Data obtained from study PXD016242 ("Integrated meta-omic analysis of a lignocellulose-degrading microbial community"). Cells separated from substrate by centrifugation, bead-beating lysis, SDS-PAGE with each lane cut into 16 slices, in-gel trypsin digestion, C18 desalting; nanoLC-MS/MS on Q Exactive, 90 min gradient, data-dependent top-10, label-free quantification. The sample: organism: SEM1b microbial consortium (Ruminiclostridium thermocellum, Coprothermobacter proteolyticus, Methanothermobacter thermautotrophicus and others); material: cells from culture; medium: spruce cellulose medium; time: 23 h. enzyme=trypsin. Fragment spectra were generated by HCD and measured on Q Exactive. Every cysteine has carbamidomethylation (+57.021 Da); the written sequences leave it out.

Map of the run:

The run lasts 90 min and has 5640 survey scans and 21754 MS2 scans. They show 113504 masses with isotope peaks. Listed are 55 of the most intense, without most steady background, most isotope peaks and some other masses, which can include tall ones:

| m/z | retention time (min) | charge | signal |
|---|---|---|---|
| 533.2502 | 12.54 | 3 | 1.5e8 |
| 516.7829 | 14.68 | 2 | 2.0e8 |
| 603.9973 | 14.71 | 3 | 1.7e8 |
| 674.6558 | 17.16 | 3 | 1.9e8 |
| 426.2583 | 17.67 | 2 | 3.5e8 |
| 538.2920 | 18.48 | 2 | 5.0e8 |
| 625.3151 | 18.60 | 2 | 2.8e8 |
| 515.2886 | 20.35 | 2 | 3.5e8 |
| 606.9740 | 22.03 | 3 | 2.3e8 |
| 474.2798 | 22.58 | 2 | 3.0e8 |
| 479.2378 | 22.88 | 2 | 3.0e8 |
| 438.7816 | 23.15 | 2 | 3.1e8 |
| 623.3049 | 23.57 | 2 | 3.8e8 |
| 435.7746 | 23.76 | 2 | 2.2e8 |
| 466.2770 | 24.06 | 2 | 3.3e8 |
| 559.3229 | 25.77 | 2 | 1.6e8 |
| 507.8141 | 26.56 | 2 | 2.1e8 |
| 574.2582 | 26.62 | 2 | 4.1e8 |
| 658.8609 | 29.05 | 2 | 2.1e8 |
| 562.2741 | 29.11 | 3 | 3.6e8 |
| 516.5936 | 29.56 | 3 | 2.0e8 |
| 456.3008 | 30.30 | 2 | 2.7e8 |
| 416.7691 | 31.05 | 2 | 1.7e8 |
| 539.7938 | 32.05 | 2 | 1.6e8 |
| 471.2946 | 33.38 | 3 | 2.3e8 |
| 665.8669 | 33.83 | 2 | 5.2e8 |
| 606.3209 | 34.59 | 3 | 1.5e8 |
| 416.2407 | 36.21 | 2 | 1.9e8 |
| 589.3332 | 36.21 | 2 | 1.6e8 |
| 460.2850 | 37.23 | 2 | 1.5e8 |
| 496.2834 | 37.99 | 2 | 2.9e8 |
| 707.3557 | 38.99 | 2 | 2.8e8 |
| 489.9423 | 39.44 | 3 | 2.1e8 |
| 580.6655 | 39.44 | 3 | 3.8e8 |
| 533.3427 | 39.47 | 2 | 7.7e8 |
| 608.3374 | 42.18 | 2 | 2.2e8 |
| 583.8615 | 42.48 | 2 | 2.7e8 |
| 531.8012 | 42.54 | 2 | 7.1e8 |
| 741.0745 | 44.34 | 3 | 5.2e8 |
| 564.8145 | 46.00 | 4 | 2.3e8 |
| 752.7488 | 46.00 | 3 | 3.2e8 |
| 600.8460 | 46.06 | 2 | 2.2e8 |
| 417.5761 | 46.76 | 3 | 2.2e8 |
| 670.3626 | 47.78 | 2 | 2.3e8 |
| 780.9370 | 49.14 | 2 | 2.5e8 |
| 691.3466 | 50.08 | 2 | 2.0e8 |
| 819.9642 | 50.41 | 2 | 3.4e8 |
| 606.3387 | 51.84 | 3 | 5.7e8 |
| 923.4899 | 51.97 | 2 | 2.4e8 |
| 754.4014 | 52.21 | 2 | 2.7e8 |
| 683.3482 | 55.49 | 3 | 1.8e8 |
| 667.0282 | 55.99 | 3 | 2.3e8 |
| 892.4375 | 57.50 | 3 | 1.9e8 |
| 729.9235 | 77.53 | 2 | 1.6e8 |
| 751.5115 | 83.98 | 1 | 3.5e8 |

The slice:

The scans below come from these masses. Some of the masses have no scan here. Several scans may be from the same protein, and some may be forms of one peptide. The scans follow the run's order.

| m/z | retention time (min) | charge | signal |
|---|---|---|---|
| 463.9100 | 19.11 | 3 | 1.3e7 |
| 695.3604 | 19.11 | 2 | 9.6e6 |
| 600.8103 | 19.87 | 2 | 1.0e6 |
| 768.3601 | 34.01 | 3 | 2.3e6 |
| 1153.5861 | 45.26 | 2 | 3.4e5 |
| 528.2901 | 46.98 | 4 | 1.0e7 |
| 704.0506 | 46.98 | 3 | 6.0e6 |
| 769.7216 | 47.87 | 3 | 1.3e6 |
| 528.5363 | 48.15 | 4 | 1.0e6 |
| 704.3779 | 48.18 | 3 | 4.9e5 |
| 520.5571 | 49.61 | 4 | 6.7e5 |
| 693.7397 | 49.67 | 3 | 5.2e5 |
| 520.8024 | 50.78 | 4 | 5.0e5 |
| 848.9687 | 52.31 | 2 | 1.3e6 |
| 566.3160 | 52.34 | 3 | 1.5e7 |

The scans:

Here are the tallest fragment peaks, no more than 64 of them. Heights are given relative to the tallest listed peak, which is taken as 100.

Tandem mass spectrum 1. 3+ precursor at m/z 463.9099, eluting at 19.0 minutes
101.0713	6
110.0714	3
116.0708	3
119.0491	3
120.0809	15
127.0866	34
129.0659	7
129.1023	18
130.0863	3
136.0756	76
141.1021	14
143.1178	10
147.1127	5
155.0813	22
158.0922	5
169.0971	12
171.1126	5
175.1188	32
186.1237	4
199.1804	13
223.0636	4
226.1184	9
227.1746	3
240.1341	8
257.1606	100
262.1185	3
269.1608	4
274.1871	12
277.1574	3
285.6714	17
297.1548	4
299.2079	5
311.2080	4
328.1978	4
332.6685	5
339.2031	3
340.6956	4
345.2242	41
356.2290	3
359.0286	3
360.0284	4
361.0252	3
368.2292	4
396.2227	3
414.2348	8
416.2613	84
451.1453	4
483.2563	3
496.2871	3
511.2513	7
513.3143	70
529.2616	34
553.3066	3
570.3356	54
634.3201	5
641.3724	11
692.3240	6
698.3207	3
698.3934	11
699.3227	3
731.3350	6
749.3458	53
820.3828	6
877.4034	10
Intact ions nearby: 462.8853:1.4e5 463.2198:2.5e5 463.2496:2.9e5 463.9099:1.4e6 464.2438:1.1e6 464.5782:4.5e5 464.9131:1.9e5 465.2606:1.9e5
Labelled peaks: {"y1": 175.1188, "y2": 274.1871, "y3": 345.2242, "y4": 416.2613, "y5": 513.3143, "y5(2+)": 257.1606, "y6": 570.3356, "y6(2+)": 285.6714, "y7": 641.3724, "y8": 698.3934, "b2": 186.1237, "b3": 299.2079, "b4": 414.2348, "b5": 529.2616, "b6": 692.3240, "b7": 749.3458, "b8": 820.3828, "b9": 877.4034, "y1-17": 158.0922, "y3-17": 328.1978, "y5-17": 496.2871, "y6-17": 553.3066, "y6-17(2+)": 277.1574, "b2-17": 169.0971, "b3-18(2+)": 141.1021, "b4-18": 396.2227, "b5-18": 511.2513, "b7-18": 731.3350, "int GA-28": 101.0713, "int GP-28": 127.0866, "int GA": 129.0659, "int GI-28": 143.1178, "int GP": 155.0813, "int GI": 171.1126, "int AGP": 226.1184, "int PAA": 240.1341, "int AGPA": 297.1548, "int PAAV": 339.2031, "int DDYG": 451.1453, "Imm-Y": 136.0756}
Proposed sequence: KGIDDYGAGPAAVR [very strong]
From: 8-amino-7-oxononanoate synthase (COPRO5265_1289, B5Y9Z4, Coprothermobacter proteolyticus)

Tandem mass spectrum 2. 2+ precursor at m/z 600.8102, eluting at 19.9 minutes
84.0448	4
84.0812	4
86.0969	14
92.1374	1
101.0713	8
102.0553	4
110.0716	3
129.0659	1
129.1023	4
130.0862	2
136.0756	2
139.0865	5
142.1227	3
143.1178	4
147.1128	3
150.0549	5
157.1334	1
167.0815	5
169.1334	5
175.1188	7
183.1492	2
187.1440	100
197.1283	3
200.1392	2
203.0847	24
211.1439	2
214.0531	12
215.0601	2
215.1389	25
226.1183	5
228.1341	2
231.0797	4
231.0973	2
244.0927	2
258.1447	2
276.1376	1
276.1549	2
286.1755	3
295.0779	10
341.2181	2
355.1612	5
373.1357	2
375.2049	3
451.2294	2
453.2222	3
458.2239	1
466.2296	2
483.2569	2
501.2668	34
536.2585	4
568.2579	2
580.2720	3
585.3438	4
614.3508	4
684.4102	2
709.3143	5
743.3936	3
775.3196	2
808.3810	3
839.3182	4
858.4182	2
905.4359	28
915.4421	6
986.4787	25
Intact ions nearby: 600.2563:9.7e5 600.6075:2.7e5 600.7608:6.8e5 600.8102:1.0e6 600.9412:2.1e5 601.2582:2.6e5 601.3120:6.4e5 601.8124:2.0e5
Labelled peaks: {"y1": 147.1128, "y2": 276.1549, "y4": 501.2668, "y5": 614.3508, "y6": 743.3936, "y7": 858.4182, "y8": 915.4421, "y9": 986.4787, "b2": 215.1389, "b3": 286.1755, "b5": 458.2239, "y1-18": 129.1023, "y1-17": 130.0862, "y2-18": 258.1447, "y4-18": 483.2569, "b2-18": 197.1283, "a2": 187.1440, "int AG": 129.0659, "int LP-28": 183.1492, "int LP": 211.1439, "int PQ": 226.1183, "int AGD": 244.0927, "int PQE": 355.1612, "int AGDQ[+0.9840]": 373.1357, "Imm-E-18": 84.0448, "Imm-K-17": 84.0812, "Imm-L/I": 86.0969, "Imm-Q": 101.0713, "Imm-E": 102.0553}
Proposed sequence: TIAGDQ[+0.9840]LPQEK [very strong]
From: 8-amino-7-oxononanoate synthase (COPRO5265_1289, B5Y9Z4, Coprothermobacter proteolyticus)

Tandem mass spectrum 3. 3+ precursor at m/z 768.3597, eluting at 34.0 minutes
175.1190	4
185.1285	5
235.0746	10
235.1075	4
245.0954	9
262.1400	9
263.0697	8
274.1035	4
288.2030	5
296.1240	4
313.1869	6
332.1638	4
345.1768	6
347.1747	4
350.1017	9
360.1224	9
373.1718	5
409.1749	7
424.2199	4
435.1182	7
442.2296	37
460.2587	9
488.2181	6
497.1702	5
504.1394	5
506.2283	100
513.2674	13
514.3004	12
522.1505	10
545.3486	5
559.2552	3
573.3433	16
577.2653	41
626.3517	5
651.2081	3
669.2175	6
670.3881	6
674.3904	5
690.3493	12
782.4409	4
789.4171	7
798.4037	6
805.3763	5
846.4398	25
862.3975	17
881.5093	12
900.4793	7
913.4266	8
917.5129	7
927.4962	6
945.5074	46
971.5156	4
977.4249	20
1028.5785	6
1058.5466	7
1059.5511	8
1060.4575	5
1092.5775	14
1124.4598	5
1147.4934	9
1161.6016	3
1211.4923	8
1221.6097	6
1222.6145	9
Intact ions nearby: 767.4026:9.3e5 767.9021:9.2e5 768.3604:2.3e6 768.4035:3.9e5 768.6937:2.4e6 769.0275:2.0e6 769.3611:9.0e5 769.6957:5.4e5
Labelled peaks: {"y2": 262.1400, "y10": 1124.4598, "y11": 1211.4923, "b3": 347.1747, "b4": 460.2587, "b5": 573.3433, "b6": 674.3904, "b7": 789.4171, "b8": 846.4398, "b9": 945.5074, "b10": 1092.5775, "b8-64": 782.4409, "b9-64": 881.5093, "b9-18": 927.4962, "b10-64": 1028.5785, "b11-18": 1161.6016, "a5": 545.3486, "a9": 917.5129, "int TDG": 274.1035, "int AM[+15.9949]I": 332.1638, "int TDGV": 373.1718}
Proposed sequence: KAM[+15.9949]IITDGVFSM[+31.9898]DGDIAPMDK [weak]; alternatively KAM[+15.9949]IITDGVFSMDGDIAPM[+31.9898]DK [very weak]
Too few site-determining ions to place the modification firmly.
From: 8-amino-7-oxononanoate synthase (COPRO5265_1289, B5Y9Z4, Coprothermobacter proteolyticus)

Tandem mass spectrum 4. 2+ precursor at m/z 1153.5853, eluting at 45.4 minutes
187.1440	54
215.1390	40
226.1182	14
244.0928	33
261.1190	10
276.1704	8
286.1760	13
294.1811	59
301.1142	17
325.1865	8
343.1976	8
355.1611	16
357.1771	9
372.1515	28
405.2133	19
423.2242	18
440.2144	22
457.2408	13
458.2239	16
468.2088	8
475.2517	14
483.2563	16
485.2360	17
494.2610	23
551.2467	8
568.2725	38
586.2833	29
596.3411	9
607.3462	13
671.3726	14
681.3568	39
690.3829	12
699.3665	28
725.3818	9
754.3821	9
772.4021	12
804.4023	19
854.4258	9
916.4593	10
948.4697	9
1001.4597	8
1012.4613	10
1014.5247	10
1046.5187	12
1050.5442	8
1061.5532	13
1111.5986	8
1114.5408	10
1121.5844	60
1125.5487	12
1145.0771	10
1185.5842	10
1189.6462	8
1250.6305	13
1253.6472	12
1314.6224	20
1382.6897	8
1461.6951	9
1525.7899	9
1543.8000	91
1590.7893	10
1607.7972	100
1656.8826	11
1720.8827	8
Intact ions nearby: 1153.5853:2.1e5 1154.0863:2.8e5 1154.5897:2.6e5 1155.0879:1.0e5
Relative to scan 2, this peptide measures about 1105.55 Da heavier. Shared peaks include that scan's b2, b3 and b5.
Labelled peaks: {"y2": 294.1811, "y3": 423.2242, "y4": 494.2610, "y5": 607.3462, "y6": 754.3821, "y8": 1012.4613, "y9": 1125.5487, "y10": 1253.6472, "y11": 1382.6897, "y13": 1607.7972, "y13(2+)": 804.4023, "y14": 1720.8827, "y18(2+)": 1046.5187, "b2": 215.1390, "b3": 286.1760, "b4": 343.1976, "b5": 458.2239, "b6": 586.2833, "b7": 699.3665, "y2-18": 276.1704, "y3-18": 405.2133, "y6-64": 690.3829, "y8-64": 948.4697, "y9-64": 1061.5532, "y10-64": 1189.6462, "y13-64": 1543.8000, "y13-64(2+)": 772.4021, "y14-64": 1656.8826, "y15-17(2+)": 916.4593, "y18-64(2+)": 1014.5247, "b4-18": 325.1865, "b5-18": 440.2144, "b6-18": 568.2725, "b7-18": 681.3568, "a2": 187.1440, "a7": 671.3726, "parent-64(2+)": 1121.5844, "parent-17(2+)": 1145.0771, "int PQ": 226.1182, "int DQ": 244.0928, "int GDQ": 301.1142, "int PQE": 355.1611, "int DQL": 357.1771, "int AGDQ": 372.1515, "int PQEK": 483.2563, "int PQEKL": 596.3411, "int PQEKLE": 725.3818}
Proposed sequence: TIAGDQLPQEKLEEM[+15.9949]LAEFK [very strong]
From: 8-amino-7-oxononanoate synthase (COPRO5265_1289, B5Y9Z4, Coprothermobacter proteolyticus)

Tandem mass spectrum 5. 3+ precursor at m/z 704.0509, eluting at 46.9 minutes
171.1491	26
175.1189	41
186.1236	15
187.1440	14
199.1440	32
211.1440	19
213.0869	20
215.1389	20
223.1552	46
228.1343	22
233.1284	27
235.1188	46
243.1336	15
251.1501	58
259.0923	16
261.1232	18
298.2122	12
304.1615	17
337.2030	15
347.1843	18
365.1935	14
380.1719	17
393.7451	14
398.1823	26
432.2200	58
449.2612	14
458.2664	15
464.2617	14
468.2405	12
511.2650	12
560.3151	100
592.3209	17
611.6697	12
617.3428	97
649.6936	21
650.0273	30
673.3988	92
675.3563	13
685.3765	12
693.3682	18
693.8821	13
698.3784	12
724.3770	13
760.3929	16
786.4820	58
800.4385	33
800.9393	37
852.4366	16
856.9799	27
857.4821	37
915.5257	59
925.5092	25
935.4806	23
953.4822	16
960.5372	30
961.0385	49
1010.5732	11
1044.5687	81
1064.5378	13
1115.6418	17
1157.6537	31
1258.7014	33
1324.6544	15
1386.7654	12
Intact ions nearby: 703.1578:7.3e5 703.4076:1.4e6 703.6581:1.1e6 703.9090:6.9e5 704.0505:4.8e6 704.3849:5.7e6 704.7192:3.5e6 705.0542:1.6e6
Labelled peaks: {"y1": 175.1189, "y2": 304.1615, "y3": 432.2200, "y4": 560.3151, "y5": 673.3988, "y5(2+)": 337.2030, "y6": 786.4820, "y6(2+)": 393.7451, "y7": 915.5257, "y7(2+)": 458.2664, "y8": 1044.5687, "y9": 1157.6537, "y10": 1258.7014, "y11": 1386.7654, "y11(2+)": 693.8821, "y13(2+)": 800.4385, "y14(2+)": 856.9799, "y15(2+)": 925.5092, "y15(3+)": 617.3428, "y16(3+)": 649.6936, "b2": 261.1232, "b3": 398.1823, "b4": 511.2650, "b6": 724.3770, "b7": 852.4366, "b8": 953.4822, "b11": 1324.6544, "y7-18(2+)": 449.2612, "y11-17(2+)": 685.3765, "b3-18": 380.1719, "b8-18": 935.4806, "b8-18(2+)": 468.2405, "a2": 233.1284, "parent-17(3+)": 698.3784, "int TL-28": 187.1440, "int TL": 215.1389, "int HL-28": 223.1552, "int LN": 228.1343, "int PH": 235.1188, "int LE": 243.1336, "int HL": 251.1501, "int EE": 259.0923, "int HLN": 365.1935, "int HLNV": 464.2617, "y16(3+) 13C": 650.0273, "y13(2+) 13C": 800.9393, "y14(2+) 13C": 857.4821}
Proposed sequence: YPHLNVQTLEELLKQER [very strong]
From: 8-amino-7-oxononanoate synthase (COPRO5265_1289, B5Y9Z4, Coprothermobacter proteolyticus)

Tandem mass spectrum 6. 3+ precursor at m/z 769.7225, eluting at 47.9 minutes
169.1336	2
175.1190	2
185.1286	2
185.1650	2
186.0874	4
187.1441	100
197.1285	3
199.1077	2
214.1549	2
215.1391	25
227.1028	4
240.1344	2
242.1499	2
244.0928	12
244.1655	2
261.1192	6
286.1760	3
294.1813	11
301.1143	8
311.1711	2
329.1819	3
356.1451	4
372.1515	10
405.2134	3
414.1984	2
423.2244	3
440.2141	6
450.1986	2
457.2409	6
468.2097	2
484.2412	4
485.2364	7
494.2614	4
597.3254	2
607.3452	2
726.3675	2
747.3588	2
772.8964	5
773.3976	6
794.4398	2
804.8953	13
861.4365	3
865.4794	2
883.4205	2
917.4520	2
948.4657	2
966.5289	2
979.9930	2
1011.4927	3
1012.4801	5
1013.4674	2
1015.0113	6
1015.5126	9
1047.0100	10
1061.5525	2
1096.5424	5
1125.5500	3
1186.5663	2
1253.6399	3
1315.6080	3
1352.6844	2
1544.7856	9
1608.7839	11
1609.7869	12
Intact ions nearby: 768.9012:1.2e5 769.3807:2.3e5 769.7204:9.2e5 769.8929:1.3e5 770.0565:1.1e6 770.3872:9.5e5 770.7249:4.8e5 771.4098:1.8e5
Compared with scan 4, this peptide measures about 0.99 Da heavier. The peaks in common include scan 4's b2, b3, y2, y3, y4, y5, y9 and y10. Shifted by that mass, divided by the ion's charge: scan 4's y13 to 1608.7839, y13(2+) to 804.8953, y18(2+) to 1047.0100.
Labelled peaks: {"y2": 294.1813, "y3": 423.2244, "y4": 494.2614, "y5": 607.3452, "y7": 883.4205, "y9": 1125.5500, "y10": 1253.6399, "y13": 1608.7839, "y13(2+)": 804.8953, "y14(2+)": 861.4365, "y17(2+)": 1011.4927, "y18(2+)": 1047.0100, "b2": 215.1391, "b3": 286.1760, "y3-18": 405.2134, "y8-64": 948.4657, "y9-64": 1061.5525, "y12-18(2+)": 747.3588, "y13-64": 1544.7856, "y13-64(2+)": 772.8964, "y18-64(2+)": 1015.0113, "b2-18": 197.1285, "b5-18": 440.2141, "a2": 187.1441, "int IA": 185.1286, "int PQ[+0.9840]-28": 199.1077, "int QL-28": 214.1549, "int PQ[+0.9840]": 227.1028, "int QL": 242.1499, "int DQ": 244.0928, "int GDQ": 301.1143, "int PQ[+0.9840]E": 356.1451, "int AGDQ": 372.1515, "int GDQL": 414.1984, "int PQ[+0.9840]EK": 484.2412, "int PQ[+0.9840]EKL": 597.3254, "int PQ[+0.9840]EKLE": 726.3675, "y13-64(2+) 13C": 773.3976, "y18-64(2+) 13C": 1015.5126, "y13 13C": 1609.7869}
Proposed sequence: TIAGDQLPQ[+0.9840]EKLEEM[+15.9949]LAEFK [strong]
From: 8-amino-7-oxononanoate synthase (COPRO5265_1289, B5Y9Z4, Coprothermobacter proteolyticus)

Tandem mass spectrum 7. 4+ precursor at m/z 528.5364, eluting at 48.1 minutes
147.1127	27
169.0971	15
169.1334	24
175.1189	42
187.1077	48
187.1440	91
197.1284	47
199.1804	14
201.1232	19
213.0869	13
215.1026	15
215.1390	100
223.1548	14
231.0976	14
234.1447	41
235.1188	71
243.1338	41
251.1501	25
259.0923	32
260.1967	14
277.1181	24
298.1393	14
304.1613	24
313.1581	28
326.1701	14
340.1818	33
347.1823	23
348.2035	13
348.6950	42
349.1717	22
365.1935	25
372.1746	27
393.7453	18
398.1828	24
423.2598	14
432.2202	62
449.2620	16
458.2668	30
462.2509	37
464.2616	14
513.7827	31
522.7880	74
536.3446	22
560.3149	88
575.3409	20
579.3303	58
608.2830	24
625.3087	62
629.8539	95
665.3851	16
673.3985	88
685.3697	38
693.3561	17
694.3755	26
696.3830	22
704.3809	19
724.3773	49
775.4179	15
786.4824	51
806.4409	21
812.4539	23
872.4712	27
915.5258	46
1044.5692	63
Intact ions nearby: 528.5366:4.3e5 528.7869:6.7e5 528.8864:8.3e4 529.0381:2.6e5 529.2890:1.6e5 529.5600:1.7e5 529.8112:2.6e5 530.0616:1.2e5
Against scan 5, this peptide measures about 0.99 Da heavier. Recurring here: that scan's y3, y4, y5, y6, y6(2+), y7, y7(2+) and y8. Moved by the same mass, divided by the ion's charge: that scan's y11(2+) to 694.3755.
Labelled peaks: {"y1": 175.1189, "y2": 304.1613, "y3": 432.2202, "y4": 560.3149, "y5": 673.3985, "y6": 786.4824, "y6(2+)": 393.7453, "y7": 915.5258, "y7(2+)": 458.2668, "y8": 1044.5692, "y8(2+)": 522.7880, "y9(2+)": 579.3303, "y10(2+)": 629.8539, "y11(2+)": 694.3755, "b3": 398.1828, "b5": 625.3087, "b5(2+)": 313.1581, "b6": 724.3773, "y7-18(2+)": 449.2620, "y8-18(2+)": 513.7827, "y11-18(2+)": 685.3697, "b5-17": 608.2830, "a6": 696.3830, "parent(3+)": 704.3809, "int TL-28": 187.1440, "int TL-18": 197.1284, "int Q[+0.9840]T-18": 213.0869, "int TL": 215.1390, "int HL-28": 223.1548, "int Q[+0.9840]T": 231.0976, "int PH": 235.1188, "int LE": 243.1338, "int HL": 251.1501, "int EE": 259.0923, "int PHL": 348.2035, "int HLN": 365.1935, "int LEE": 372.1746, "int HLNV": 464.2616}
Proposed sequence: YPHLNVQ[+0.9840]TLEELLKQER [strong]; alternatively YPHLNVQTLEELLKQER with an M+1 precursor [very weak]
Either deamidation, or the instrument picked a heavier isotope.
From: 8-amino-7-oxononanoate synthase (COPRO5265_1289, B5Y9Z4, Coprothermobacter proteolyticus)

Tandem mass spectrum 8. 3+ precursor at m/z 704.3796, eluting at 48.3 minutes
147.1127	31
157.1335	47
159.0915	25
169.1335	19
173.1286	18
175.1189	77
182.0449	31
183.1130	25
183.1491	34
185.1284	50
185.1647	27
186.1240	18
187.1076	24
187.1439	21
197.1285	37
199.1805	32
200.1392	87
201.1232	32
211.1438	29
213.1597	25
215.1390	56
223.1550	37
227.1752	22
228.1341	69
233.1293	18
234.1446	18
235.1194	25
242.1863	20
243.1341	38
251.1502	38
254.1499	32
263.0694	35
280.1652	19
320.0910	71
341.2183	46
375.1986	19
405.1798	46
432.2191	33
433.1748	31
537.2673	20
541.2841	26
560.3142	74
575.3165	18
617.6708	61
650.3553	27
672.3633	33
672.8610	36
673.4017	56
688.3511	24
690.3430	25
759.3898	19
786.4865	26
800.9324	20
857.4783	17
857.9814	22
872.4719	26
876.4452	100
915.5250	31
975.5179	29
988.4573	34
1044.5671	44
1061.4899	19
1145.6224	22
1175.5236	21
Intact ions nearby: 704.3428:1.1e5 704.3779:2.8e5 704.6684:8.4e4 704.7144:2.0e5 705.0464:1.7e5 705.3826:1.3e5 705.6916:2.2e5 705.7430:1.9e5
The same neutral mass as scan 7, in a different charge state and at about the same time. Shared peaks include that scan's y1, y3, y4, y5, y6, y7 and y8.
Labelled peaks: {"y1": 175.1189, "y3": 432.2191, "y4": 560.3142, "y5": 673.4017, "y6": 786.4865, "y7": 915.5250, "y8": 1044.5671, "y13(2+)": 800.9324, "y14(2+)": 857.4783, "y15(3+)": 617.6708, "a2": 233.1293, "y14(2+) 13C": 857.9814}
Proposed sequence: YPHLNVQ[+0.9840]TLEELLKQER [weak]; alternatively YPHLN[+0.9840]VQTLEELLKQER [weak]
Too few site-determining ions to place the modification firmly.
From: 8-amino-7-oxononanoate synthase (COPRO5265_1289, B5Y9Z4, Coprothermobacter proteolyticus)

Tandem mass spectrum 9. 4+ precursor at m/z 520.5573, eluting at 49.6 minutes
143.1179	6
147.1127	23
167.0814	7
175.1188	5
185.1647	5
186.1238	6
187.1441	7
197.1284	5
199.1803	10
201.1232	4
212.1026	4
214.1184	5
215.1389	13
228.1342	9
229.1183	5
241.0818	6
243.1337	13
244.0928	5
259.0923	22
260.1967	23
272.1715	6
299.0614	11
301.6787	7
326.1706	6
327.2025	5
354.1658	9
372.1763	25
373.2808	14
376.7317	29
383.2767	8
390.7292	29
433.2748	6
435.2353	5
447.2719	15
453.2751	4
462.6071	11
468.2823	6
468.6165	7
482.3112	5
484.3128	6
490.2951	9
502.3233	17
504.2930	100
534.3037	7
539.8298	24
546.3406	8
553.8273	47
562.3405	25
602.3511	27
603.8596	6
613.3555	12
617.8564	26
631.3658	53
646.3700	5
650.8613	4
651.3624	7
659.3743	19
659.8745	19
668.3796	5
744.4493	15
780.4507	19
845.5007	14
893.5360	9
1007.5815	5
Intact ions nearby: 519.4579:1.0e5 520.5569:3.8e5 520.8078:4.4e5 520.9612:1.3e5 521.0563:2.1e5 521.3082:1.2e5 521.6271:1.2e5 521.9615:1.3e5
Labelled peaks: {"y1": 147.1127, "y2": 260.1967, "y3": 373.2808, "y3(2+)": 187.1441, "y4": 502.3233, "y5": 631.3658, "y6": 744.4493, "y7": 845.5007, "b3": 383.2767, "b4": 546.3406, "b6": 780.4507, "b6(2+)": 390.7292, "b7": 893.5360, "b7(2+)": 447.2719, "b8": 1007.5815, "b8(2+)": 504.2930, "b9(2+)": 553.8273, "b10(2+)": 617.8564, "b11(2+)": 668.3796, "y4-18": 484.3128, "y5-18": 613.3555, "b11-18(2+)": 659.3743, "a2": 199.1803, "int NV-28": 186.1238, "int TL-18": 197.1284, "int NV": 214.1184, "int TL": 215.1389, "int LN": 228.1342, "int EE-18": 241.0818, "int LE": 243.1337, "int EE": 259.0923, "int LNV": 327.2025, "int LEE-18": 354.1658, "int LEE": 372.1763, "b11-18(2+) 13C": 659.8745}
Proposed sequence: IIRYPHLNVQTLEELLK [very strong]
From: 8-amino-7-oxononanoate synthase (COPRO5265_1289, B5Y9Z4, Coprothermobacter proteolyticus)

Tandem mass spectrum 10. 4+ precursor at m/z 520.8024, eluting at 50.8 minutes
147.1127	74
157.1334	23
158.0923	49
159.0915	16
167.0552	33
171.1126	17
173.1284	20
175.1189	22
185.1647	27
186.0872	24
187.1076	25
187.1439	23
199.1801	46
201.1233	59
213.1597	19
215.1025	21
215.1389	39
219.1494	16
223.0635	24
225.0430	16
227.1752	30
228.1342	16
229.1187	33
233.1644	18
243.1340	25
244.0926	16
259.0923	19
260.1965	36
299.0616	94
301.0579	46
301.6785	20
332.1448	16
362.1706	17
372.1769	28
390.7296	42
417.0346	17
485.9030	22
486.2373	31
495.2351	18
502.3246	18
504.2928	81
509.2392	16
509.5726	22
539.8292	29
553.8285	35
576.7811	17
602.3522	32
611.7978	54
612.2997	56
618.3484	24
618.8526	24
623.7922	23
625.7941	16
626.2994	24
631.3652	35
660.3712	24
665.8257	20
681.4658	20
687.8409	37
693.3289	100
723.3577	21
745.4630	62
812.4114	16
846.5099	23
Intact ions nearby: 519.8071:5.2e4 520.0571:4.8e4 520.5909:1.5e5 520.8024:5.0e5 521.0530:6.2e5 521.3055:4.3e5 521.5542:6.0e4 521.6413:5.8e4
Compared with scan 9, the neutral mass is about 0.98 Da heavier. Shared peaks include that scan's b6(2+), b8(2+), b9(2+), y1, y2, y3(2+), y4 and y5. Moved by the same mass, divided by the ion's charge: that scan's b10(2+) to 618.3484.
Labelled peaks: {"y1": 147.1127, "y2": 260.1965, "y3(2+)": 187.1439, "y4": 502.3246, "y5": 631.3652, "b2": 227.1752, "b6(2+)": 390.7296, "b8(2+)": 504.2928, "b9(2+)": 553.8285, "b10(2+)": 618.3484, "a2": 199.1801, "int LEE": 372.1769, "b10(2+) 13C": 618.8526}
Proposed sequence: IIRYPHLNVQ[+0.9840]TLEELLK [strong]
From: 8-amino-7-oxononanoate synthase (COPRO5265_1289, B5Y9Z4, Coprothermobacter proteolyticus)

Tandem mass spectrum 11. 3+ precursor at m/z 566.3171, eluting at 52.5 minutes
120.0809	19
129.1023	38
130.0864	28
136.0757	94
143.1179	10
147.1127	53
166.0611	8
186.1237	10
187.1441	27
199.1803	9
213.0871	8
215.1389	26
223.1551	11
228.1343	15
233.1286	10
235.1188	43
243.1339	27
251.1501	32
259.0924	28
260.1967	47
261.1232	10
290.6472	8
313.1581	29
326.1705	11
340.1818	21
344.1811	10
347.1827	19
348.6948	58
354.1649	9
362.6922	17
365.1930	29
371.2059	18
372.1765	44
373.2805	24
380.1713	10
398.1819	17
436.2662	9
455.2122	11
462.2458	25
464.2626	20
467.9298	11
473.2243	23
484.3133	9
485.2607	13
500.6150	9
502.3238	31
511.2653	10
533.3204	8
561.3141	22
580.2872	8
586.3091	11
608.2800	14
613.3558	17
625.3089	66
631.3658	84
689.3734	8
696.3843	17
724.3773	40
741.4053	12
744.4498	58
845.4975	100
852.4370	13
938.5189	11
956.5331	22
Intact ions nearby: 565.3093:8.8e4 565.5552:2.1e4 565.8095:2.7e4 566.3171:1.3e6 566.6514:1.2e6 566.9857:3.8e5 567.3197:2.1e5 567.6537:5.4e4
Compared with scan 9, this peptide measures about 382.27 Da lighter. The peaks in common include that scan's y1, y2, y3, y3(2+), y4, y5, y6 and y7. Shifted by that mass, divided by the ion's charge: that scan's b6 to 398.1819 (b3 here), b7 to 511.2653 (b4 here), b8 to 625.3089 (b5 here), b8(2+) to 313.1581 (b5(2+) here), b9(2+) to 362.6922 (b6(2+) here).
Labelled peaks: {"y1": 147.1127, "y2": 260.1967, "y3": 373.2805, "y3(2+)": 187.1441, "y4": 502.3238, "y5": 631.3658, "y6": 744.4498, "y7": 845.4975, "b2": 261.1232, "b3": 398.1819, "b4": 511.2653, "b5": 625.3089, "b5(2+)": 313.1581, "b6": 724.3773, "b6(2+)": 362.6922, "b7": 852.4370, "y1-18": 129.1023, "y1-17": 130.0864, "y4-18": 484.3133, "y5-18": 613.3558, "y8-17": 956.5331, "b3-18": 380.1713, "b5-17": 608.2800, "a2": 233.1286, "a6": 696.3843, "int TL": 215.1389, "int HL-28": 223.1551, "int LN": 228.1343, "int PH": 235.1188, "int LE": 243.1339, "int HL": 251.1501, "int EE": 259.0924, "int TLE-18": 326.1705, "int TLE": 344.1811, "int LEE-18": 354.1649, "int HLN": 365.1930, "int LEE": 372.1765, "int PHLN": 462.2458, "int HLNV": 464.2626, "int TLEE": 473.2243, "int LEEL": 485.2607, "int PHLNV": 561.3141, "int PHLNVQ": 689.3734, "Imm-Y": 136.0757}
Proposed sequence: YPHLNVQTLEELLK [very strong]
From: 8-amino-7-oxononanoate synthase (COPRO5265_1289, B5Y9Z4, Coprothermobacter proteolyticus)

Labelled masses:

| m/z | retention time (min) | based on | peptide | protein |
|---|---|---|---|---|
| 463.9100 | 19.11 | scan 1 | KGIDDYGAGPAAVR | COPRO5265_1289 |
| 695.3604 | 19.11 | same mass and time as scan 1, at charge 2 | KGIDDYGAGPAAVR | COPRO5265_1289 |
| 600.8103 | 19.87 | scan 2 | TIAGDQ[+0.9840]LPQEK | COPRO5265_1289 |
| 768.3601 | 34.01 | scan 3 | KAM[+15.9949]IITDGVFSM[+31.9898]DGDIAPMDK (site uncertain) | COPRO5265_1289 |
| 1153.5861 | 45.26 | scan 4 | TIAGDQLPQEKLEEM[+15.9949]LAEFK | COPRO5265_1289 |
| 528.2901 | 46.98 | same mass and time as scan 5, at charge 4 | YPHLNVQTLEELLKQER | COPRO5265_1289 |
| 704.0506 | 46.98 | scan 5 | YPHLNVQTLEELLKQER | COPRO5265_1289 |
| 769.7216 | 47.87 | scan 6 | TIAGDQLPQ[+0.9840]EKLEEM[+15.9949]LAEFK | COPRO5265_1289 |
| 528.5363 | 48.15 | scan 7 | YPHLNVQ[+0.9840]TLEELLKQER | COPRO5265_1289 |
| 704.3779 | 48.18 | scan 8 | YPHLNVQ[+0.9840]TLEELLKQER (site uncertain) | COPRO5265_1289 |
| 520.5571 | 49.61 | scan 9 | IIRYPHLNVQTLEELLK | COPRO5265_1289 |
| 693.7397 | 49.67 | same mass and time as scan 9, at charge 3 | IIRYPHLNVQTLEELLK | COPRO5265_1289 |
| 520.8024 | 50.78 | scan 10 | IIRYPHLNVQ[+0.9840]TLEELLK | COPRO5265_1289 |
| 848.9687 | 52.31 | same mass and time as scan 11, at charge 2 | YPHLNVQTLEELLK | COPRO5265_1289 |
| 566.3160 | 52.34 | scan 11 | YPHLNVQTLEELLK | COPRO5265_1289 |

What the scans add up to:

- Scans 1, 2, 3, 4, 5, 6, 7, 8, 9, 10 and 11: 7 peptides of 8-amino-7-oxononanoate synthase (COPRO5265_1289, B5Y9Z4, Coprothermobacter proteolyticus). These scans cover residues 63-96, 146-165 and 170-190 of its 393 residues.